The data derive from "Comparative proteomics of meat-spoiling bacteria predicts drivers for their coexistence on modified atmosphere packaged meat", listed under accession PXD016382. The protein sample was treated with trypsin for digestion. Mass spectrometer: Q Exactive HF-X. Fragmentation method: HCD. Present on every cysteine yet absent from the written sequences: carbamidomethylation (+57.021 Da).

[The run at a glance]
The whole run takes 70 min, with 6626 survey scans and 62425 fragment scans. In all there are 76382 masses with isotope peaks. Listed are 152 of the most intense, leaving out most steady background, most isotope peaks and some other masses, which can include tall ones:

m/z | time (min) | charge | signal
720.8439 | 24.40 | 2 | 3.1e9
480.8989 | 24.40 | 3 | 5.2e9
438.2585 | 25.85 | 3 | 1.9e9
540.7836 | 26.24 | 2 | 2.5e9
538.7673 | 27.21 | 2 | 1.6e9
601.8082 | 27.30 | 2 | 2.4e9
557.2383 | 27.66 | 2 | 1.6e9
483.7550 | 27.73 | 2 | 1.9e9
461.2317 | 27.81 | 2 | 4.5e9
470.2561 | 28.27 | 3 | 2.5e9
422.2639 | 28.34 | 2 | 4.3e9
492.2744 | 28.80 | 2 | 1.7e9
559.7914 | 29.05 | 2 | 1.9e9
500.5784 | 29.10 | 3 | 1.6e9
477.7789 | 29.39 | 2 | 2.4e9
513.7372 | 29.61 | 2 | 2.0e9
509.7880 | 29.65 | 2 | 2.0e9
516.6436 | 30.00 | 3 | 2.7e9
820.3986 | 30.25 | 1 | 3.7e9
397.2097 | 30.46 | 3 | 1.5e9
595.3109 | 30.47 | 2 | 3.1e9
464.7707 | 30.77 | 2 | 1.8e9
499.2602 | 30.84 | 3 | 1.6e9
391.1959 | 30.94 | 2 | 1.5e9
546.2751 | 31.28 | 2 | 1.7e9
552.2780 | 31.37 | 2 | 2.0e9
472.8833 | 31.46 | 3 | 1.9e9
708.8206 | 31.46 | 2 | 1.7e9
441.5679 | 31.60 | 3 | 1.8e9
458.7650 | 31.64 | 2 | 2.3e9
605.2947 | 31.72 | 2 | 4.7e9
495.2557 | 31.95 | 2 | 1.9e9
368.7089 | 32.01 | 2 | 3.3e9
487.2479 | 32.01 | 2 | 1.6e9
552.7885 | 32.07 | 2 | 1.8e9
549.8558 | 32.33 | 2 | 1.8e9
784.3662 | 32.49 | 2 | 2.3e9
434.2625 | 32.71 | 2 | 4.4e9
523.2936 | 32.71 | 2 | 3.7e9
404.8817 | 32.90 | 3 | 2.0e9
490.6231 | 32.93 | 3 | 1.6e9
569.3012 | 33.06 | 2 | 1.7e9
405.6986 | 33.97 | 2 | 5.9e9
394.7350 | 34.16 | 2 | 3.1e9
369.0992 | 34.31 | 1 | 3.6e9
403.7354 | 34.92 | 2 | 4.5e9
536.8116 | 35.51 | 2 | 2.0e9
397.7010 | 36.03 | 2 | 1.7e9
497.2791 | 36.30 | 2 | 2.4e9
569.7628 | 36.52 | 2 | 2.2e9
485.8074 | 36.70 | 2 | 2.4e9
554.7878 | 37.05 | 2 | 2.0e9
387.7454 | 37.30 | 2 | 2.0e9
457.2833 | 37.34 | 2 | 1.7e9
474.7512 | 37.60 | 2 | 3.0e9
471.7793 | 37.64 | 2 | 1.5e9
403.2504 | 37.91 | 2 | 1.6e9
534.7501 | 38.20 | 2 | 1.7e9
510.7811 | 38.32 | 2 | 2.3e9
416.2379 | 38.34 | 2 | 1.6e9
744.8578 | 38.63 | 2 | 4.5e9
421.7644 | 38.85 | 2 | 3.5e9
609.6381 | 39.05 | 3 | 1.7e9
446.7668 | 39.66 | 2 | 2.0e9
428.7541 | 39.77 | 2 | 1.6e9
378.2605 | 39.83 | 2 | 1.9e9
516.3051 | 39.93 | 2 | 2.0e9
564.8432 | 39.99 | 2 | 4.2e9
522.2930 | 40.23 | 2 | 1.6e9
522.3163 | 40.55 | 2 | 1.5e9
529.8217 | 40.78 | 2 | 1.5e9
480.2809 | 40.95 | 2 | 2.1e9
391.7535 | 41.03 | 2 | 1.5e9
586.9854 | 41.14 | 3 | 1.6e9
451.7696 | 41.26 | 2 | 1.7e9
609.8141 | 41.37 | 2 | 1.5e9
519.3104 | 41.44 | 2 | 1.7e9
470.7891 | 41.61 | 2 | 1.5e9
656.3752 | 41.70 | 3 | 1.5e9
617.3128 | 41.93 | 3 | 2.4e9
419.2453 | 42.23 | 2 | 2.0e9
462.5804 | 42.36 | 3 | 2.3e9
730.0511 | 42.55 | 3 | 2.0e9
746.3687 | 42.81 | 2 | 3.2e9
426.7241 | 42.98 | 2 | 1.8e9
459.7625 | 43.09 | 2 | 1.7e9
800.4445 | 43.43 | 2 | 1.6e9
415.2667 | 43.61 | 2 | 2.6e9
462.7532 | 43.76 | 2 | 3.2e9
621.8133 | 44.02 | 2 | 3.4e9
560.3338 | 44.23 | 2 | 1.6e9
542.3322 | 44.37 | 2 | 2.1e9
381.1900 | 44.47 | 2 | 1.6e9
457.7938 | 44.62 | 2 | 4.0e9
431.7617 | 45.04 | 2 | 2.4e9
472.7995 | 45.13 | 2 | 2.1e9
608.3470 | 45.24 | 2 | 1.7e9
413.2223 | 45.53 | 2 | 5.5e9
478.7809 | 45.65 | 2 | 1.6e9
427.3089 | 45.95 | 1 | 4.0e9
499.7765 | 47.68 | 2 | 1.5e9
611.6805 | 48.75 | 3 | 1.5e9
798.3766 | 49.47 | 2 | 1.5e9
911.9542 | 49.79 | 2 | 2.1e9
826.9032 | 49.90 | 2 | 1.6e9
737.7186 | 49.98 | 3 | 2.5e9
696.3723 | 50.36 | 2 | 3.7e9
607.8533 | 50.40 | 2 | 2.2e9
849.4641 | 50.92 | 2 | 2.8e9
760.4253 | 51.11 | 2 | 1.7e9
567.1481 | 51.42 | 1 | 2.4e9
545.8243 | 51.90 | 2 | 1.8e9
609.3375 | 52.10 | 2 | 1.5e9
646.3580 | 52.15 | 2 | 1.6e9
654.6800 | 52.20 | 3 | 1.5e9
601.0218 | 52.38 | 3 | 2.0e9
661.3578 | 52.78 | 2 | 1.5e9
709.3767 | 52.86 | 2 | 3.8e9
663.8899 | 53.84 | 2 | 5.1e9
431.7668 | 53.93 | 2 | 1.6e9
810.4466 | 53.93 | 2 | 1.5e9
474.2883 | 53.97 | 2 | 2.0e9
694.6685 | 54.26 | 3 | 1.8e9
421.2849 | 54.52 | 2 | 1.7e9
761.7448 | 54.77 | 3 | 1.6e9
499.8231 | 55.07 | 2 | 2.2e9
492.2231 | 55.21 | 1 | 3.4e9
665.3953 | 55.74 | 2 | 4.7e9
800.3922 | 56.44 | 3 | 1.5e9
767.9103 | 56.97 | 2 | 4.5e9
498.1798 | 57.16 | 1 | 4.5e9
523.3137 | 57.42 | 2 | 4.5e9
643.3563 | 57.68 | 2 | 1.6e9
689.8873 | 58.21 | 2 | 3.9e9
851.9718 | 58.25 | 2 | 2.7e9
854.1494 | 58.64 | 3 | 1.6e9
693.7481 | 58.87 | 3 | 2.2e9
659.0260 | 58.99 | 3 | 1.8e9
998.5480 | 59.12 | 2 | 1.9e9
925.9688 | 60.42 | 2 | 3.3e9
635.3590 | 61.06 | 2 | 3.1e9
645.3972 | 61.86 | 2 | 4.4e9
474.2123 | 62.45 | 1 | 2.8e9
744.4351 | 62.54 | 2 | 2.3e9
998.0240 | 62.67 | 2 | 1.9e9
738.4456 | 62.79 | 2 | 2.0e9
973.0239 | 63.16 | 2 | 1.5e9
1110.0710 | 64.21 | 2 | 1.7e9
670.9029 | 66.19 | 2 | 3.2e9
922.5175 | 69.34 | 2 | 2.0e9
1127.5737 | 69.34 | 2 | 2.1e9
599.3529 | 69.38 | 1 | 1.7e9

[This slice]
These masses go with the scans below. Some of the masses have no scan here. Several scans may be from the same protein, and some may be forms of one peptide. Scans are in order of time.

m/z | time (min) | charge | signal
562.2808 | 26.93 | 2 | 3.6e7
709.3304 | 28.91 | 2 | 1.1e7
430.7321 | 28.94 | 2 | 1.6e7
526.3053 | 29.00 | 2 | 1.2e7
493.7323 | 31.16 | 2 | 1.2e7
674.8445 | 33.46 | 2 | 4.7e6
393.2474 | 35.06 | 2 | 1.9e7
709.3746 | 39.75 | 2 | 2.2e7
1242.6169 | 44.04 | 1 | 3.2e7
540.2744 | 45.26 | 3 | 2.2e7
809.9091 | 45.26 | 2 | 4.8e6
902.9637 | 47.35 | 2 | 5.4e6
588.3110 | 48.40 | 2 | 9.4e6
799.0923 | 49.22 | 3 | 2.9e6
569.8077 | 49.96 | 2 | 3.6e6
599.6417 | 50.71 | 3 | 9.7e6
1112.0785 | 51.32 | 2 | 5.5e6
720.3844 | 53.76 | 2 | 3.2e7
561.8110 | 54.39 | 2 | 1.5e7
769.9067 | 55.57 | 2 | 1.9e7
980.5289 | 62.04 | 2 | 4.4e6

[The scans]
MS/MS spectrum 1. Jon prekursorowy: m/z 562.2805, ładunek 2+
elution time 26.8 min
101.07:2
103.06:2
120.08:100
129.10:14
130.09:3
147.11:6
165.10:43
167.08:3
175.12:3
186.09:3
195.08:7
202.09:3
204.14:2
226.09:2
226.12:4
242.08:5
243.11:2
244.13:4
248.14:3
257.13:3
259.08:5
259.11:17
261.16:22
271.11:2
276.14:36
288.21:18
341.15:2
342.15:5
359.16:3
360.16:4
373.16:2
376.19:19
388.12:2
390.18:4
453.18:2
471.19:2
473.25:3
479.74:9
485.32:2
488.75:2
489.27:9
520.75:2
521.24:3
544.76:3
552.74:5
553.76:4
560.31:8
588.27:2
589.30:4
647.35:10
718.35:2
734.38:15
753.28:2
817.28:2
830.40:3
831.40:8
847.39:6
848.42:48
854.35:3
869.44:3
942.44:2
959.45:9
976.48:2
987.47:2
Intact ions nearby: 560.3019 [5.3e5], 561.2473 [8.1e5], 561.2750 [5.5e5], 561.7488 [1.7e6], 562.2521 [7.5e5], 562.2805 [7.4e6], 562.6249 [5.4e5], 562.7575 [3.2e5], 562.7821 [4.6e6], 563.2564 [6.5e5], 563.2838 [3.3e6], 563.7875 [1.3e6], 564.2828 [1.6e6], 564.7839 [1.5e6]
Ion assignments:
147.11: y(1)
261.16: y(2)
376.19: y(3)
489.27: y(4)
560.31: y(5)
647.35: y(6)
734.38: y(7)
848.42: y(8)
976.48: y(9)
488.75: y(9)^2
276.14: b(2)
390.18: b(3)
129.10: y(1)-H2O
130.09: y(1)-NH3
244.13: y(2)-NH3
359.16: y(3)-NH3
830.40: y(8)-H2O
831.40: y(8)-NH3
959.45: y(9)-NH3
479.74: y(9)-H2O^2
259.11: b(2)-NH3
373.16: b(3)-NH3
248.14: a(2)
553.76: precursor-NH3^2
202.09: internal NS
243.11: internal QN
360.16: internal NSSA
101.07: immonium Q
120.08: immonium F
Candidate: FQNSSAIDNK - secure

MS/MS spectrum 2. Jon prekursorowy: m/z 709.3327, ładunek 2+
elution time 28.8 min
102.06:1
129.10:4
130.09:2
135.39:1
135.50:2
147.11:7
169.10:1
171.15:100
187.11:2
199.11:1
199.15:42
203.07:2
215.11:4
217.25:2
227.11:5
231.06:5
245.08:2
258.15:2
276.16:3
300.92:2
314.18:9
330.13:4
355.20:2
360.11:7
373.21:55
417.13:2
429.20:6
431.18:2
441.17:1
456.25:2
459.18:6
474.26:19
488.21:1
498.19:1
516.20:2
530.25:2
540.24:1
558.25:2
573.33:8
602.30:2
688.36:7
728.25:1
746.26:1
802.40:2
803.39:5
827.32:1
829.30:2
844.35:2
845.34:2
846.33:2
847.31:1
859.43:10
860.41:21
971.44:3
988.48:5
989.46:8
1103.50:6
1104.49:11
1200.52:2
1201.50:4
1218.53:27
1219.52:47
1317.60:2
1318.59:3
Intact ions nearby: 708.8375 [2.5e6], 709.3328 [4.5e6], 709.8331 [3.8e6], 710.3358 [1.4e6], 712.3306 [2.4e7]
Ion assignments: no assignments
Candidate: no peptide assigned

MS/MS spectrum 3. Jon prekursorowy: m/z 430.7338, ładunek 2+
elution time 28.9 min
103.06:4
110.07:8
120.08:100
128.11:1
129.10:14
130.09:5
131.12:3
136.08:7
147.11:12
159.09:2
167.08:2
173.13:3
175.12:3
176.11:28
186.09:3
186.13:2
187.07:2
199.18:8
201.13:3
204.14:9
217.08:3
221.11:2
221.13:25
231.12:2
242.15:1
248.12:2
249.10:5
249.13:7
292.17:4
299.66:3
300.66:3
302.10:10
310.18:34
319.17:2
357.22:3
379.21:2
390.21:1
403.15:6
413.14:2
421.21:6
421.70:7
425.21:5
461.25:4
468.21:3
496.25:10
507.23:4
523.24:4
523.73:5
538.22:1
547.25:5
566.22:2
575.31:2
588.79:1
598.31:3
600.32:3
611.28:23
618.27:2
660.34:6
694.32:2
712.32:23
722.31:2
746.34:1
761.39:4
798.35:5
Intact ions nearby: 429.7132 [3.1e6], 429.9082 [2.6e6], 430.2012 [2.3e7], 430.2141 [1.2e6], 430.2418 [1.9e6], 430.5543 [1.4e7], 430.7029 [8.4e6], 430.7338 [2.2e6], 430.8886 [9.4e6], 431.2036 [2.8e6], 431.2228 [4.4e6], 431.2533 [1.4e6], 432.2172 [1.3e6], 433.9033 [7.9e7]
Ion assignments:
175.12: y(1)
547.25: y(5)
660.34: y(6)
761.39: y(7)
201.13: b(2)
173.13: a(2)
Candidate: VTIDEGAR - favoured
Probable co-eluting peptide: FTDADYK, charge 2, m/z 430.20; its peaks: y(1) 147.11, b(2) 249.13, y(2) 310.18, y(3) 425.21, y(4) 496.25, y(5) 611.28, y(6) 712.32

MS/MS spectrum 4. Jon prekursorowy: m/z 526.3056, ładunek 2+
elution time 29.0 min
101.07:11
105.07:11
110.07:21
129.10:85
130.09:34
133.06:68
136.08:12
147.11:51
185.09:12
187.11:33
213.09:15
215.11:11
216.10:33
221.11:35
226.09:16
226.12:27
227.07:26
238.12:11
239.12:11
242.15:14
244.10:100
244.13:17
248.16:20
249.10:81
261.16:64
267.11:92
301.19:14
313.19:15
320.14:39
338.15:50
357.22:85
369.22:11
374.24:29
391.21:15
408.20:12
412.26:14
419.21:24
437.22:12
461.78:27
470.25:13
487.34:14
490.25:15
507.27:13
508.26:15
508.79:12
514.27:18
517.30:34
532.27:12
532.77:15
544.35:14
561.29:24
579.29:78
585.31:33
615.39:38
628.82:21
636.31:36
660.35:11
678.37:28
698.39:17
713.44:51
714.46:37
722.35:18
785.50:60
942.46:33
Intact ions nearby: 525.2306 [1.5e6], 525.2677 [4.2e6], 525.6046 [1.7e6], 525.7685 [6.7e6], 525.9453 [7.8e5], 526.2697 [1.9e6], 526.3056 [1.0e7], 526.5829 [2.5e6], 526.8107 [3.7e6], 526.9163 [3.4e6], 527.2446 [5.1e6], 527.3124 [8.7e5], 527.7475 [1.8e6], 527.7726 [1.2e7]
Ion assignments:
147.11: y(1)
261.16: y(2)
374.24: y(3)
544.35: y(5)
615.39: y(6)
714.46: y(7)
785.50: y(8)
461.78: y(9)^2
267.11: b(2)
338.15: b(3)
437.22: b(4)
508.26: b(5)
678.37: b(7)
129.10: y(1)-H2O
130.09: y(1)-NH3
244.13: y(2)-NH3
249.10: b(2)-H2O
320.14: b(3)-H2O
419.21: b(4)-H2O
490.25: b(5)-H2O
561.29: b(6)-H2O
660.35: b(7)-H2O
239.12: a(2)
517.30: precursor-H2O^2
242.15: internal AVA
313.19: internal AVAA
110.07: immonium H
Candidate: EHAVAAVINK - secure

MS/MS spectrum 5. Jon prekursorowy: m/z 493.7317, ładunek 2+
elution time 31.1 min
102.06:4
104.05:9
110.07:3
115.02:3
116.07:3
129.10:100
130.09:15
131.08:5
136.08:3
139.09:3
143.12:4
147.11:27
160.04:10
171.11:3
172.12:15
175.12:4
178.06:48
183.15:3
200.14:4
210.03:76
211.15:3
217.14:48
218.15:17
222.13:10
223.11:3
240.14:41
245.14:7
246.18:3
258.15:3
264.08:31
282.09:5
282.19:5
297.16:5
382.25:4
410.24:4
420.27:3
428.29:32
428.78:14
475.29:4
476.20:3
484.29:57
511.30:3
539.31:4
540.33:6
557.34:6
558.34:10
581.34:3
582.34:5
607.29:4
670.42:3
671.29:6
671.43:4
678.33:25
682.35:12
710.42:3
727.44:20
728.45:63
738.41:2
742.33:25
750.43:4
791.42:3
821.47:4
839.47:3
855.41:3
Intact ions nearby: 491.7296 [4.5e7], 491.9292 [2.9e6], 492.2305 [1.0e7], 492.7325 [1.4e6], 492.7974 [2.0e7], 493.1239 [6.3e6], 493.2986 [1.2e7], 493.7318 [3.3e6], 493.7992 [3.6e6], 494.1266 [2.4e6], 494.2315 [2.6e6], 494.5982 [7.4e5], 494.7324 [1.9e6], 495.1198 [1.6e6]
Ion assignments: no assignments
Candidate: no reliable match

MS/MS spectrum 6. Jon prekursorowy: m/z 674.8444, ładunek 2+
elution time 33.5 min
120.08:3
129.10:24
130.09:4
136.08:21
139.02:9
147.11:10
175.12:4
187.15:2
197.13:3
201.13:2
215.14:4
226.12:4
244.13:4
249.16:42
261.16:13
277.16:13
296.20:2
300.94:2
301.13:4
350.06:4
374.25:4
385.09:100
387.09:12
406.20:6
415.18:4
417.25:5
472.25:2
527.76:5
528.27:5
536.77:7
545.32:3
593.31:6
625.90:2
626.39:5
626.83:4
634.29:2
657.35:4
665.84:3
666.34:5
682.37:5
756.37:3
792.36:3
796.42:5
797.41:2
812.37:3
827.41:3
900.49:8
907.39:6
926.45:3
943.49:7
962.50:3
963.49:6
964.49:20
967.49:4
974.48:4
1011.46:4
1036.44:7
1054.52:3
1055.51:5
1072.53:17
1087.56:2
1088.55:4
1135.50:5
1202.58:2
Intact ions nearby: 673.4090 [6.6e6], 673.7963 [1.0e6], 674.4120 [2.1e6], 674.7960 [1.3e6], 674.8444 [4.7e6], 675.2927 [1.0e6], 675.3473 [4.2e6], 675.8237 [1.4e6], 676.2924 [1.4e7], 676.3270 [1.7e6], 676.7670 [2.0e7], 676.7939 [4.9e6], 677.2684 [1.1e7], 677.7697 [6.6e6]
Ion assignments:
147.11: y(1)
261.16: y(2)
417.25: y(4)
682.37: y(6)
796.42: y(7)
943.49: y(8)
472.25: y(8)^2
1072.53: y(9)
536.77: y(9)^2
593.31: y(10)^2
277.16: b(2)
406.20: b(3)
1202.58: b(10)
129.10: y(1)-H2O
130.09: y(1)-NH3
244.13: y(2)-NH3
1054.52: y(9)-H2O
1055.51: y(9)-NH3
527.76: y(9)-H2O^2
249.16: a(2)
665.84: precursor-H2O^2
120.08: immonium F
136.08: immonium Y
528.27: y(9)-H2O^2 isotope
Candidate: YIEFNHQGVNK - secure

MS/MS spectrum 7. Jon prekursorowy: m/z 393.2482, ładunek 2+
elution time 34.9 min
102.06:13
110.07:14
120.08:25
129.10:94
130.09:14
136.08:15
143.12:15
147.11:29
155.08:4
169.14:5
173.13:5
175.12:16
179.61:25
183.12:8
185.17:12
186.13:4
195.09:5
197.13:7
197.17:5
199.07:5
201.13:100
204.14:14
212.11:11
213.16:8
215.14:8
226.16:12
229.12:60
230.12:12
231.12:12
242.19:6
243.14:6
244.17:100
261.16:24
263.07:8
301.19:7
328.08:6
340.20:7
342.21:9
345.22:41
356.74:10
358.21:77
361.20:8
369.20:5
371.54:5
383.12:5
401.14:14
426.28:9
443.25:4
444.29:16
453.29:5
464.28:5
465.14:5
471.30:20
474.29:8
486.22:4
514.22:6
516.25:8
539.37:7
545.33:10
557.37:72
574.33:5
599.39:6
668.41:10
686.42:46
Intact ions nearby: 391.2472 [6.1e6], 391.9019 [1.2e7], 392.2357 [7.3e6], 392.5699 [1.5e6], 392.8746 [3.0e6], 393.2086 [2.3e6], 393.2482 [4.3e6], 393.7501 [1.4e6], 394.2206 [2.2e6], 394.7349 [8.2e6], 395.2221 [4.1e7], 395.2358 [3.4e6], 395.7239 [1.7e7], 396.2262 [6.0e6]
Ion assignments:
147.11: y(1)
244.17: y(2)
345.22: y(3)
444.29: y(4)
557.37: y(5)
686.42: y(6)
229.12: b(2)
342.21: b(3)
129.10: y(1)-H2O
130.09: y(1)-NH3
226.16: y(2)-H2O
426.28: y(4)-H2O
539.37: y(5)-H2O
668.41: y(6)-H2O
201.13: a(2)
185.17: internal IV-CO
213.16: internal IV
215.14: internal EI-CO
243.14: internal EI
443.25: internal EIVT
102.06: immonium E
Candidate: VEIVTPK - secure
Probable co-eluting peptide: M[Oxidation]DSDLKLPGGK, charge 3, m/z 392.87; its peaks: y(2) 204.14, y(3) 261.16, b(2) 263.07, y(4) 358.21, b(4) 465.14, y(5) 471.30, y(6) 599.39

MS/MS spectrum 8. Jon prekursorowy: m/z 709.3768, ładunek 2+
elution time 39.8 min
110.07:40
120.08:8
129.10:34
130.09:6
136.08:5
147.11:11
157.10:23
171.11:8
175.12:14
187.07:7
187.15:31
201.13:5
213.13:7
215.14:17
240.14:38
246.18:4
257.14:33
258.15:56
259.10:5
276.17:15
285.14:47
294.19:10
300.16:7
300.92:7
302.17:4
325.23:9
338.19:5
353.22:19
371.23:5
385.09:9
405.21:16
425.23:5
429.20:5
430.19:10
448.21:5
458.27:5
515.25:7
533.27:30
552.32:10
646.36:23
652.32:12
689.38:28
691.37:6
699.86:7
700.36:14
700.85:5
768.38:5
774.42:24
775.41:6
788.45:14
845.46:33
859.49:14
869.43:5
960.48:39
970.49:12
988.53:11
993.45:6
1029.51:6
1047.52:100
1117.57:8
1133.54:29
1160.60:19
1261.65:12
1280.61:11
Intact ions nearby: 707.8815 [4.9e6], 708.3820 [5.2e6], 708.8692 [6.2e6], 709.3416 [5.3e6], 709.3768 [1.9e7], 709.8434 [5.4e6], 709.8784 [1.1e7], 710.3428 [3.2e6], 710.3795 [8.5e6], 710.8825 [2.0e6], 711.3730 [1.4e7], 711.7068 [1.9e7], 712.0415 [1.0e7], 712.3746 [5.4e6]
Ion assignments:
175.12: y(1)
276.17: y(2)
405.21: y(3)
533.27: y(4)
646.36: y(5)
774.42: y(6)
845.46: y(7)
960.48: y(8)
1047.52: y(9)
1160.60: y(10)
1261.65: y(11)
157.10: b(2)
258.15: b(3)
371.23: b(4)
458.27: b(5)
1029.51: y(9)-H2O
240.14: b(3)-H2O
353.22: b(4)-H2O
129.10: a(2)
187.07: internal DA
187.15: internal TL-CO
201.13: internal VT
215.14: internal TL
302.17: internal TLS
Candidate: GVTLSDAQIQETR - secure
Probable co-eluting peptide: LGEEEAVHTLYR, charge 2, m/z 708.87; its peaks: b(2) 171.11, b(3) 300.16, y(2) 338.19, b(4) 429.20, y(4) 552.32, y(5) 689.38, y(6) 788.45, y(7) 859.49, y(8) 988.53, y(9) 1117.57

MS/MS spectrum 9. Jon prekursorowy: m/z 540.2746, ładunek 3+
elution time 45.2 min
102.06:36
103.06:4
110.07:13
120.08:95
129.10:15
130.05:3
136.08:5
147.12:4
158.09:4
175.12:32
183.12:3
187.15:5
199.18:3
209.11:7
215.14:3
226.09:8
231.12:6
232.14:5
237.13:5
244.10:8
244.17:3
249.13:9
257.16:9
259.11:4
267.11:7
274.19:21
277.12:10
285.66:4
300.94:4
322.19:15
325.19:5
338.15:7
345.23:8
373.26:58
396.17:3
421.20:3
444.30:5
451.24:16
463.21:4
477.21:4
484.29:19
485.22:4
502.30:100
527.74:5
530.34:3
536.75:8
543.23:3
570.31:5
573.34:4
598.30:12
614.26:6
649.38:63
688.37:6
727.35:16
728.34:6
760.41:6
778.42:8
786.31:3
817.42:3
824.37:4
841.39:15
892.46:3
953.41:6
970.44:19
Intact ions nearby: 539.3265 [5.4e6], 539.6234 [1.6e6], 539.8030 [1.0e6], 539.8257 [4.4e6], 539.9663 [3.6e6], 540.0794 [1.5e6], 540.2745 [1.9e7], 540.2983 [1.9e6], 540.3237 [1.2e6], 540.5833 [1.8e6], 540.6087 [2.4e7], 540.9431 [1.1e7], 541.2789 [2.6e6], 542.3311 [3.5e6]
Ion assignments:
175.12: y(1)
274.19: y(2)
373.26: y(3)
502.30: y(4)
649.38: y(5)
325.19: y(5)^2
778.42: y(6)
892.46: y(7)
322.19: b(3)
451.24: b(4)
598.30: b(5)
727.35: b(6)
841.39: b(7)
421.20: b(7)^2
970.44: b(8)
158.09: y(1)-NH3
257.16: y(2)-NH3
484.29: y(4)-H2O
760.41: y(6)-H2O
824.37: b(7)-NH3
953.41: b(8)-NH3
477.21: b(8)-NH3^2
570.31: a(5)
209.11: internal AH
226.09: internal EN-H2O
244.10: internal EN
249.13: internal EF-CO
259.11: internal EF-H2O
267.11: internal HE
277.12: internal EF
338.15: internal AHE
485.22: internal AHEF
543.23: internal HEFE
102.06: immonium E
110.07: immonium H
120.08: immonium F
Candidate: IAHEFENEFEVVR - secure

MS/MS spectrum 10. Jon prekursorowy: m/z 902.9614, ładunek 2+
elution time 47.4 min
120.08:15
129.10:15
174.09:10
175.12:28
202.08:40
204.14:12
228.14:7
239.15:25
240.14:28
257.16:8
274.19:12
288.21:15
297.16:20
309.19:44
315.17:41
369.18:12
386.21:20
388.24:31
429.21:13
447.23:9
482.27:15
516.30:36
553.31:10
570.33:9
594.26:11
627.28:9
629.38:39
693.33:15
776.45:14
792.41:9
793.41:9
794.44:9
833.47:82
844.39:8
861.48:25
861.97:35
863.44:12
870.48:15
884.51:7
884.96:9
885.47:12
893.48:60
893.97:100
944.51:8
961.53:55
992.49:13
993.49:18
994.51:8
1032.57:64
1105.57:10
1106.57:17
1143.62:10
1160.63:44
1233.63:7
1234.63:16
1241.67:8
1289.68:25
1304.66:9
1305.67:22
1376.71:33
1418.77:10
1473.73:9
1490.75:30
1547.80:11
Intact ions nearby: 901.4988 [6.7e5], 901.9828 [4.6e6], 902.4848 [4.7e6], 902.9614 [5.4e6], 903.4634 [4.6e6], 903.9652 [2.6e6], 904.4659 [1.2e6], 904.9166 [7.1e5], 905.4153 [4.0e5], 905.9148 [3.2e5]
Ion assignments:
175.12: y(1)
274.19: y(2)
388.24: y(3)
629.38: y(5)
776.45: y(6)
833.47: y(7)
961.53: y(8)
1032.57: y(9)
1160.63: y(10)
1289.68: y(11)
1376.71: y(12)
1490.75: y(13)
202.08: b(2)
315.17: b(3)
429.21: b(4)
844.39: b(8)
257.16: y(2)-NH3
944.51: y(8)-NH3
1473.73: y(13)-NH3
297.16: b(3)-H2O
627.28: b(6)-H2O
174.09: a(2)
228.14: internal LN
120.08: immonium F
Candidate: NSLNSEQAQGFLQNVR - secure
Probable co-eluting peptide: QKEIAQLEAVVM[Oxidation]NEGK, charge 2, m/z 901.98; its peaks: y(2) 204.14, b(3) 386.21, y(4) 447.23, b(5) 570.33, y(5) 594.26, y(6) 693.33, y(8) 863.44, y(9) 992.49, y(10) 1105.57, y(11) 1233.63, y(12) 1304.66

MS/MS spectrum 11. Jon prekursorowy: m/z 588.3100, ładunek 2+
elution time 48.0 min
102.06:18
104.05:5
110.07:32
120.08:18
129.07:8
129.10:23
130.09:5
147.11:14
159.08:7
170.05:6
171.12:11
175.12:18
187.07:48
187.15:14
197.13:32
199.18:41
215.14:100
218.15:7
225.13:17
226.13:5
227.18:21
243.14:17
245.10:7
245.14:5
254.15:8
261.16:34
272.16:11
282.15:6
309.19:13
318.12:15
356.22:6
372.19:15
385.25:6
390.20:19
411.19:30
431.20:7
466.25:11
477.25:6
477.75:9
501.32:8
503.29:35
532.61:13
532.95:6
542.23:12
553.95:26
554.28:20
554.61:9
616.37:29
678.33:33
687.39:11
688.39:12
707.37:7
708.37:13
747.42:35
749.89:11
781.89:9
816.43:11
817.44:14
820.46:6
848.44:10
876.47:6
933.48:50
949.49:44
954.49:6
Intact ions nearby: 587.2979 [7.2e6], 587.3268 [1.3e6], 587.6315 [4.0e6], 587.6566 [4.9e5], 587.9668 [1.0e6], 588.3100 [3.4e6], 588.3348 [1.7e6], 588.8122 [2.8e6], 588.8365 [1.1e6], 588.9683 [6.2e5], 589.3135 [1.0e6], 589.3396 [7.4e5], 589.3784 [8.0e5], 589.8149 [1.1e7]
Ion assignments:
147.11: y(1)
261.16: y(2)
390.20: y(3)
503.29: y(4)
616.37: y(5)
747.42: y(6)
876.47: y(7)
933.48: y(8)
243.14: b(2)
129.10: y(1)-H2O
130.09: y(1)-NH3
372.19: y(3)-H2O
225.13: b(2)-H2O
282.15: b(3)-H2O
411.19: b(4)-H2O
542.23: b(5)-H2O
102.06: a(1)
215.14: a(2)
272.16: a(3)
159.08: internal GE-CO
171.12: internal IG
187.07: internal GE
199.18: internal LL-CO
227.18: internal LL
245.14: internal ML
318.12: internal GEM
356.22: internal LLE
104.05: immonium M
Candidate: EIGEMLLENK - secure

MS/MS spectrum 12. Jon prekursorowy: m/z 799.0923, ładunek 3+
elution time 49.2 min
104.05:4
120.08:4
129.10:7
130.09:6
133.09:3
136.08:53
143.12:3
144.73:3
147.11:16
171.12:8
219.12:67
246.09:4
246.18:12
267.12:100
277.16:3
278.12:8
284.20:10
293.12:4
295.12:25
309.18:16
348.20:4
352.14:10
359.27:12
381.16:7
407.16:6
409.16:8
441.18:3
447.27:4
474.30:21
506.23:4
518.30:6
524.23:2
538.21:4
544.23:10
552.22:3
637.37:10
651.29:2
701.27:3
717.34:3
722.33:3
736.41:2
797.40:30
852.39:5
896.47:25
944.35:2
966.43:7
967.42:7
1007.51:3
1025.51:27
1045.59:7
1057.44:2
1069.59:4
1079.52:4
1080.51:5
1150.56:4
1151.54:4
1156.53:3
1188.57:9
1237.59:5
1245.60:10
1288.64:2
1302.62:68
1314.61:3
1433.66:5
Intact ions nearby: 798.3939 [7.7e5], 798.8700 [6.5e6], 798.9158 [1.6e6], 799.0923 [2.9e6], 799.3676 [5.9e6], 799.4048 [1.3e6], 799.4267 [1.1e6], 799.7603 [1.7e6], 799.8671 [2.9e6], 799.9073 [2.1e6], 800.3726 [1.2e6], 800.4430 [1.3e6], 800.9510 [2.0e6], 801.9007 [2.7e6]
Ion assignments:
147.11: y(1)
736.41: y(6)
1237.59: y(11)
171.12: b(2)
284.20: b(3)
1045.59: b(10)
129.10: y(1)-H2O
130.09: y(1)-NH3
143.12: a(2)
104.05: immonium M
Candidate: LGIPHNQTIAIGDNTNDLTM[Oxidation]IK - probable
Probable co-eluting peptide: YMGGYEVCYNLVK, charge 2, m/z 798.38; its peaks: y(2) 246.18, b(2) 295.12, b(3) 352.14, y(3) 359.27, b(4) 409.16, b(6) 701.27

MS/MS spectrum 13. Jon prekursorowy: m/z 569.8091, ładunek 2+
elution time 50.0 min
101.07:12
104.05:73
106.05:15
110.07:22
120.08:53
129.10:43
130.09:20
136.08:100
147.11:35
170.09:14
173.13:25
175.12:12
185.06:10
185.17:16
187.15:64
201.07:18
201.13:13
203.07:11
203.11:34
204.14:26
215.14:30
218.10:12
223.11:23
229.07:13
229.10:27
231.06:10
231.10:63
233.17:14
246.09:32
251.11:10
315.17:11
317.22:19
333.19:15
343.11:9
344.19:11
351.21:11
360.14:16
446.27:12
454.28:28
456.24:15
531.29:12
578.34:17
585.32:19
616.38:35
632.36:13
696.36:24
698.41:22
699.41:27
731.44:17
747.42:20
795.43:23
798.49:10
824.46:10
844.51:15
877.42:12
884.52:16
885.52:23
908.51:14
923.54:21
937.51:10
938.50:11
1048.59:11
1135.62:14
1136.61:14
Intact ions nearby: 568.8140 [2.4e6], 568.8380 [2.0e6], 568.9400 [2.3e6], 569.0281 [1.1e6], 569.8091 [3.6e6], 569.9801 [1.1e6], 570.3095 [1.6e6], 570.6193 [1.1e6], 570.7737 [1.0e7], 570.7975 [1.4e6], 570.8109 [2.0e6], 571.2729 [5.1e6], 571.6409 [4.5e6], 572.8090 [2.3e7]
Ion assignments:
175.12: y(1)
696.36: y(5)
795.43: y(6)
908.51: y(7)
231.10: b(2)
344.19: b(3)
632.36: y(5)-CH4SO
844.51: y(7)-CH4SO
203.11: a(2)
104.05: immonium M
120.08: immonium F
Candidate: TEIVNFM[Oxidation]IR - secure

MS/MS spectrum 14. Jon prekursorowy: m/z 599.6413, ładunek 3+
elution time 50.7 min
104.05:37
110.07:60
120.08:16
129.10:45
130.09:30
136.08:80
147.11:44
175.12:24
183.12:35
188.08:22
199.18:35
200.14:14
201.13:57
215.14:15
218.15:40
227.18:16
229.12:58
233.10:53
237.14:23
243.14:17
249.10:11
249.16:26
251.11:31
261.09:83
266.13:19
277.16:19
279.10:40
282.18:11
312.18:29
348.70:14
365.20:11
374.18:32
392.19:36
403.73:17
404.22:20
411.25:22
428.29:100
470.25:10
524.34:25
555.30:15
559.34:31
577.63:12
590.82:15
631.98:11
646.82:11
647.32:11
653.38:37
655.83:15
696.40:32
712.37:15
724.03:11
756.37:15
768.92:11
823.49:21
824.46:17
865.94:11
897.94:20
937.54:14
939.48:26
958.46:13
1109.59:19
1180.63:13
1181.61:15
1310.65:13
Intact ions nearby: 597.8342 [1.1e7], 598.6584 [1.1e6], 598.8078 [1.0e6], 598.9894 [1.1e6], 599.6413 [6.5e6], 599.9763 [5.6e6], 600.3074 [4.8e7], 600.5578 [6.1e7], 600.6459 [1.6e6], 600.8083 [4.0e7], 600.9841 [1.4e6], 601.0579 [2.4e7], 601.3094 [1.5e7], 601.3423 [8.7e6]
Ion assignments:
175.12: y(1)
312.18: y(2)
411.25: y(3)
524.34: y(4)
653.38: y(5)
823.49: y(7)
937.54: y(8)
1181.61: y(10)
1310.65: y(11)
655.83: y(11)^2
712.37: y(12)^2
768.92: y(13)^2
261.09: b(2)
374.18: b(3)
646.82: y(11)-H2O^2
647.32: y(11)-NH3^2
233.10: a(2)
104.05: immonium M
110.07: immonium H
Candidate: MELIEDENGLELVHR - secure
Probable co-eluting peptide: IDYIVHQMAM[Oxidation]AGLDQHMPLAK, charge 4, m/z 600.31; its peaks: y(1) 147.11, y(2) 218.15, b(2) 229.12, b(3) 392.19, y(4) 428.29, y(5) 559.34, y(8) 939.48, y(10) 1109.59, y(11) 1180.63

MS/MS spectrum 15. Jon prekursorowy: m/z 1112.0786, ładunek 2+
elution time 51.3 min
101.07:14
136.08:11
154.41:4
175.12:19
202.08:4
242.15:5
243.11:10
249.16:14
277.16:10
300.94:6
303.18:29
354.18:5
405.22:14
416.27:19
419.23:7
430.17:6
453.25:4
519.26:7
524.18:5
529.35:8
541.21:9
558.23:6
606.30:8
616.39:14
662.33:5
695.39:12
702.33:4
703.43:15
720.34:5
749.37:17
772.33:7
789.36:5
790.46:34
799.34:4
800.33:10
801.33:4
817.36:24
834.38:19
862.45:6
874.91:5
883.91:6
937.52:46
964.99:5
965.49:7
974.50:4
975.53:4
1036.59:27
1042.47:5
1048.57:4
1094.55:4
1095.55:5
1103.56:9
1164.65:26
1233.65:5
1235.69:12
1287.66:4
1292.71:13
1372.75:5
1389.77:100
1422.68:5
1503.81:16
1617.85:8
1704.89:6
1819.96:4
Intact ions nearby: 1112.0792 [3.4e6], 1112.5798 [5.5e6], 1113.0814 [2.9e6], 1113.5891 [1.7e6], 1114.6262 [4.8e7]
Ion assignments:
175.12: y(1)
303.18: y(2)
416.27: y(3)
529.35: y(4)
616.39: y(5)
790.46: y(7)
937.52: y(8)
1036.59: y(9)
1164.65: y(10)
1235.69: y(11)
1292.71: y(12)
1389.77: y(13)
695.39: y(13)^2
1503.81: y(14)
1617.85: y(15)
1704.89: y(16)
277.16: b(2)
405.22: b(3)
519.26: b(4)
606.30: b(5)
720.34: b(6)
834.38: b(7)
964.99: y(18)-H2O^2
965.49: y(18)-NH3^2
702.33: b(6)-H2O
817.36: b(7)-NH3
1042.47: b(10)-NH3
249.16: a(2)
1103.56: precursor-NH3^2
202.08: internal NS
242.15: internal LQ
243.11: internal QN
354.18: internal PGAQ
430.17: internal NSNN
453.25: internal PGAQV
101.07: immonium Q
136.08: immonium Y
Candidate: YLQNSNNPGAQVFSSSLIQR - secure

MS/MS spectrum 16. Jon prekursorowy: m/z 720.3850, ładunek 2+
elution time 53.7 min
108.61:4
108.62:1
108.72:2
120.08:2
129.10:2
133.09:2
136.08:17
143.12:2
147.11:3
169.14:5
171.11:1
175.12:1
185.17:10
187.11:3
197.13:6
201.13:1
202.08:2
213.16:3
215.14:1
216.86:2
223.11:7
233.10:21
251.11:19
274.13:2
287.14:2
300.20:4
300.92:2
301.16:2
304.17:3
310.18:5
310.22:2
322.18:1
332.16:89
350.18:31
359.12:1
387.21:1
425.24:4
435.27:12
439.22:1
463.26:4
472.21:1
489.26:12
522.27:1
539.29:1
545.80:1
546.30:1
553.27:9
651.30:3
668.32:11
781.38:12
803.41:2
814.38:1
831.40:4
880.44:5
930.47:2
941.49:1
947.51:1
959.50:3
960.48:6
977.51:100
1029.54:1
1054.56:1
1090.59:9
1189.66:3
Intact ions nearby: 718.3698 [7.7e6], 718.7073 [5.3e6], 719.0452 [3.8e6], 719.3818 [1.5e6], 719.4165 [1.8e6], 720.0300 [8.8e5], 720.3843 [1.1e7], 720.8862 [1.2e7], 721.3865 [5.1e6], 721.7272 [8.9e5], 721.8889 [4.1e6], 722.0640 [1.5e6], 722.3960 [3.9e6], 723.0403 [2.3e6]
Ion assignments:
147.11: y(1)
310.18: y(2)
439.22: y(3)
553.27: y(4)
781.38: y(6)
880.44: y(7)
977.51: y(8)
489.26: y(8)^2
1090.59: y(9)
545.80: y(9)^2
1189.66: y(10)
251.11: b(2)
350.18: b(3)
463.26: b(4)
129.10: y(1)-H2O
959.50: y(8)-H2O
960.48: y(8)-NH3
233.10: b(2)-H2O
332.16: b(3)-H2O
223.11: a(2)
322.18: a(3)
435.27: a(4)
169.14: internal PV-CO
185.17: internal VI-CO
187.11: internal SV
197.13: internal PV
213.16: internal VI
300.20: internal SVI
310.22: internal VIP
359.12: internal DNE
425.24: internal PVLD
472.21: internal LDNE
539.29: internal PVLDN
136.08: immonium Y
546.30: y(9)^2 isotope
Candidate: YSVIPVLDNEYK - secure

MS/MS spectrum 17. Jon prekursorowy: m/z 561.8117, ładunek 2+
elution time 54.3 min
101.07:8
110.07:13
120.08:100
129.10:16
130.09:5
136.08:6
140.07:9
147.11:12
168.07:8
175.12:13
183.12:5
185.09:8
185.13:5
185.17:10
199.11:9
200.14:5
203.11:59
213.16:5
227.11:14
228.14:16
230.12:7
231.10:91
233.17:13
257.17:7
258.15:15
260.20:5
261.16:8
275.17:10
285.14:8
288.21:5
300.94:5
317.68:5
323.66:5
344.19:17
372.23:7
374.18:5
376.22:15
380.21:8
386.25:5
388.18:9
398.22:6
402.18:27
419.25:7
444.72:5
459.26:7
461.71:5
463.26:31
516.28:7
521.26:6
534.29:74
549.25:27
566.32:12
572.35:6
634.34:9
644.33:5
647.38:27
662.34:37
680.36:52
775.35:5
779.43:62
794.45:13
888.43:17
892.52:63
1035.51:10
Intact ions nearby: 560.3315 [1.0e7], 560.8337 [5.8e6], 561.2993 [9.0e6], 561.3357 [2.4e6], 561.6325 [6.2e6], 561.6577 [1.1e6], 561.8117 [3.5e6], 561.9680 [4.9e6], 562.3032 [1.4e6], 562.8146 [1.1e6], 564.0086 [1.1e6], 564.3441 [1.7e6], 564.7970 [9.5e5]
Against scan 13, the neutral mass is about 15.99 Da lighter. Recurring here: that scan's b(2), b(3) and y(1). Moved by the same mass: that scan's y(5) to 680.36, y(6) to 779.43, y(7) to 892.52.
Ion assignments:
175.12: y(1)
288.21: y(2)
419.25: y(3)
566.32: y(4)
680.36: y(5)
779.43: y(6)
892.52: y(7)
231.10: b(2)
344.19: b(3)
203.11: a(2)
185.17: internal IV-CO
213.16: internal IV
120.08: immonium F
Candidate: TEIVNFMIR - secure

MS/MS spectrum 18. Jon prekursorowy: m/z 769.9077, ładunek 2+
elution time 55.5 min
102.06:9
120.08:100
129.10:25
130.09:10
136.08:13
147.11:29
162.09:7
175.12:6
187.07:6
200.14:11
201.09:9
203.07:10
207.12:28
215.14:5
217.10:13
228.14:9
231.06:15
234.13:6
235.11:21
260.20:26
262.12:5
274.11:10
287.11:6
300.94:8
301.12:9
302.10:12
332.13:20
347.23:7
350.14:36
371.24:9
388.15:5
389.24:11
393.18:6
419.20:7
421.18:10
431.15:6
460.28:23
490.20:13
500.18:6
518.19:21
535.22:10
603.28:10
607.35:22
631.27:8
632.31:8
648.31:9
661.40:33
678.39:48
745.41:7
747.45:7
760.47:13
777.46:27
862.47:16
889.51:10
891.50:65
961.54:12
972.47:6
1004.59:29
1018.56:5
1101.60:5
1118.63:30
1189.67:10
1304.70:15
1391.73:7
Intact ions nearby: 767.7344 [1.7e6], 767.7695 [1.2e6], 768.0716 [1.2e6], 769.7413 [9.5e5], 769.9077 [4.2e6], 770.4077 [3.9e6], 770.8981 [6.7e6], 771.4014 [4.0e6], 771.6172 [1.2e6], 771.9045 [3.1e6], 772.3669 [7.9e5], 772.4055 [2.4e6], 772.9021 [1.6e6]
Ion assignments:
147.11: y(1)
260.20: y(2)
389.24: y(3)
460.28: y(4)
607.35: y(5)
678.39: y(6)
777.46: y(7)
891.50: y(8)
1004.59: y(9)
1118.63: y(10)
1189.67: y(11)
1304.70: y(12)
1391.73: y(13)
235.11: b(2)
350.14: b(3)
421.18: b(4)
535.22: b(5)
648.31: b(6)
129.10: y(1)-H2O
130.09: y(1)-NH3
371.24: y(3)-H2O
1101.60: y(10)-NH3
217.10: b(2)-H2O
332.13: b(3)-H2O
518.19: b(5)-NH3
631.27: b(6)-NH3
207.12: a(2)
393.18: a(4)
187.07: internal DA
200.14: internal NL-CO
201.09: internal AE
203.07: internal SD
228.14: internal NL
274.11: internal SDA
301.12: internal DAN
388.15: internal SDAN
419.20: internal AFAE
102.06: immonium E
120.08: immonium F
Candidate: FSDANLNVAFAEIK - secure

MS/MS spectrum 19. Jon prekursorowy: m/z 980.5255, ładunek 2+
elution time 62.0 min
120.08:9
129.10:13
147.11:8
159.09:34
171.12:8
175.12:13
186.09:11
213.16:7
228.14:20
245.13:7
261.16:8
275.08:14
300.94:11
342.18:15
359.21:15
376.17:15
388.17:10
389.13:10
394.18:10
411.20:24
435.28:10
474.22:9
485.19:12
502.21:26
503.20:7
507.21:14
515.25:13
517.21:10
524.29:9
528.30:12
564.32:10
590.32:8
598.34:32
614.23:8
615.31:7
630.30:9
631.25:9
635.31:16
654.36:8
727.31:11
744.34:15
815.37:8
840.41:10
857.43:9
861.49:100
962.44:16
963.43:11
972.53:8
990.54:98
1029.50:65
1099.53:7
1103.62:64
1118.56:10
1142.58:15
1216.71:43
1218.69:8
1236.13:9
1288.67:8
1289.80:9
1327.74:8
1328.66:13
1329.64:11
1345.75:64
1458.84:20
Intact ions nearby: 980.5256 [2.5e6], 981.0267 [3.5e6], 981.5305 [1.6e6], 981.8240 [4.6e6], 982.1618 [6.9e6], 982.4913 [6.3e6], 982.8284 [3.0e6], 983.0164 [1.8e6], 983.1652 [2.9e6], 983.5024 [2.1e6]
Ion assignments:
175.12: y(1)
435.28: y(3)
564.32: y(4)
861.49: y(7)
990.54: y(8)
1103.62: y(9)
1216.71: y(10)
1345.75: y(11)
1458.84: y(12)
228.14: b(2)
342.18: b(3)
502.21: b(4)
744.34: b(6)
857.43: b(7)
972.53: y(8)-H2O
1327.74: y(11)-H2O
485.19: b(4)-NH3
727.31: b(6)-NH3
840.41: b(7)-NH3
474.22: a(4)
275.08: internal NC
388.17: internal NCI
517.21: internal NCIE
120.08: immonium F
Candidate: INNCIELIEPSIEFLR - secure

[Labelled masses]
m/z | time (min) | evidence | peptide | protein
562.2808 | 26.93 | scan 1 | FQNSSAIDNK | DUF1002 domain-containing protein (A0AAW9JYH9)
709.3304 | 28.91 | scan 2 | unassigned | -
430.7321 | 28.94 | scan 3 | VTIDEGAR (uncertain) | OsmC family protein (A0AAW9JV45), if the peptide is right
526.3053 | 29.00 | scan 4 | EHAVAAVINK | Cof-type HAD-IIB family hydrolase (A0AAW9KAX8)
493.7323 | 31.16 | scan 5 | unassigned | -
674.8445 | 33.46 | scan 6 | YIEFNHQGVNK | Cof-type HAD-IIB family hydrolase (A0AAW9KAX8)
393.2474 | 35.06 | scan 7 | VEIVTPK | DUF1002 domain-containing protein (A0AAW9JYH9)
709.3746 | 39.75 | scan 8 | GVTLSDAQIQETR | DUF1002 domain-containing protein (A0AAW9JYH9)
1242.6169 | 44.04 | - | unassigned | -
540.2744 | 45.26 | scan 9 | IAHEFENEFEVVR | cbpB
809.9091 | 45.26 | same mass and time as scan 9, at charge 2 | IAHEFENEFEVVR | cbpB
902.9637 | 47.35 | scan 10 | NSLNSEQAQGFLQNVR | DUF1002 domain-containing protein (A0AAW9JYH9)
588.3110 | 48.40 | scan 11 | EIGEMLLENK | cbpB
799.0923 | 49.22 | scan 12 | LGIPHNQTIAIGDNTNDLTM[Oxidation]IK | Cof-type HAD-IIB family hydrolase (A0AAW9KAX8)
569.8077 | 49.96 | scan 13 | TEIVNFM[Oxidation]IR | DUF1002 domain-containing protein (A0AAW9JYH9)
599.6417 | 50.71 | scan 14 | MELIEDENGLELVHR | OsmC family protein (A0AAW9JV45)
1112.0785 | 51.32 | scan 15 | YLQNSNNPGAQVFSSSLIQR | DUF1002 domain-containing protein (A0AAW9JYH9)
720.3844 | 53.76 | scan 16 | YSVIPVLDNEYK | cbpB
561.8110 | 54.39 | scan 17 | TEIVNFMIR | DUF1002 domain-containing protein (A0AAW9JYH9)
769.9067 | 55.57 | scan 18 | FSDANLNVAFAEIK | DUF1002 domain-containing protein (A0AAW9JYH9)
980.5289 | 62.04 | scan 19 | INNCIELIEPSIEFLR | Cof-type HAD-IIB family hydrolase (A0AAW9KAX8)

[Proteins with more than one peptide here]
- Scans 1, 7, 8, 10, 13, 15, 17 and 18: 7 peptides of DUF1002 domain-containing protein (RAK27_13535, A0AAW9JYH9). These scans cover residues 44-56, 80-99, 108-114, 194-207, 249-267 and 293-308 of its 323 residues.
- Scans 4, 6, 12 and 19: 4 peptides of Cof-type HAD-IIB family hydrolase (RAK27_11630, A0AAW9KAX8). These scans cover residues 132-147, 188-198, 209-230 and 259-268 of its 272 residues.
- Scans 9, 11 and 16: 3 peptides of Cyclic-di-AMP-binding protein CbpB (cbpB, A0AAW9JP17). These scans cover residues 5-14, 45-56 and 141-153 of its 166 residues.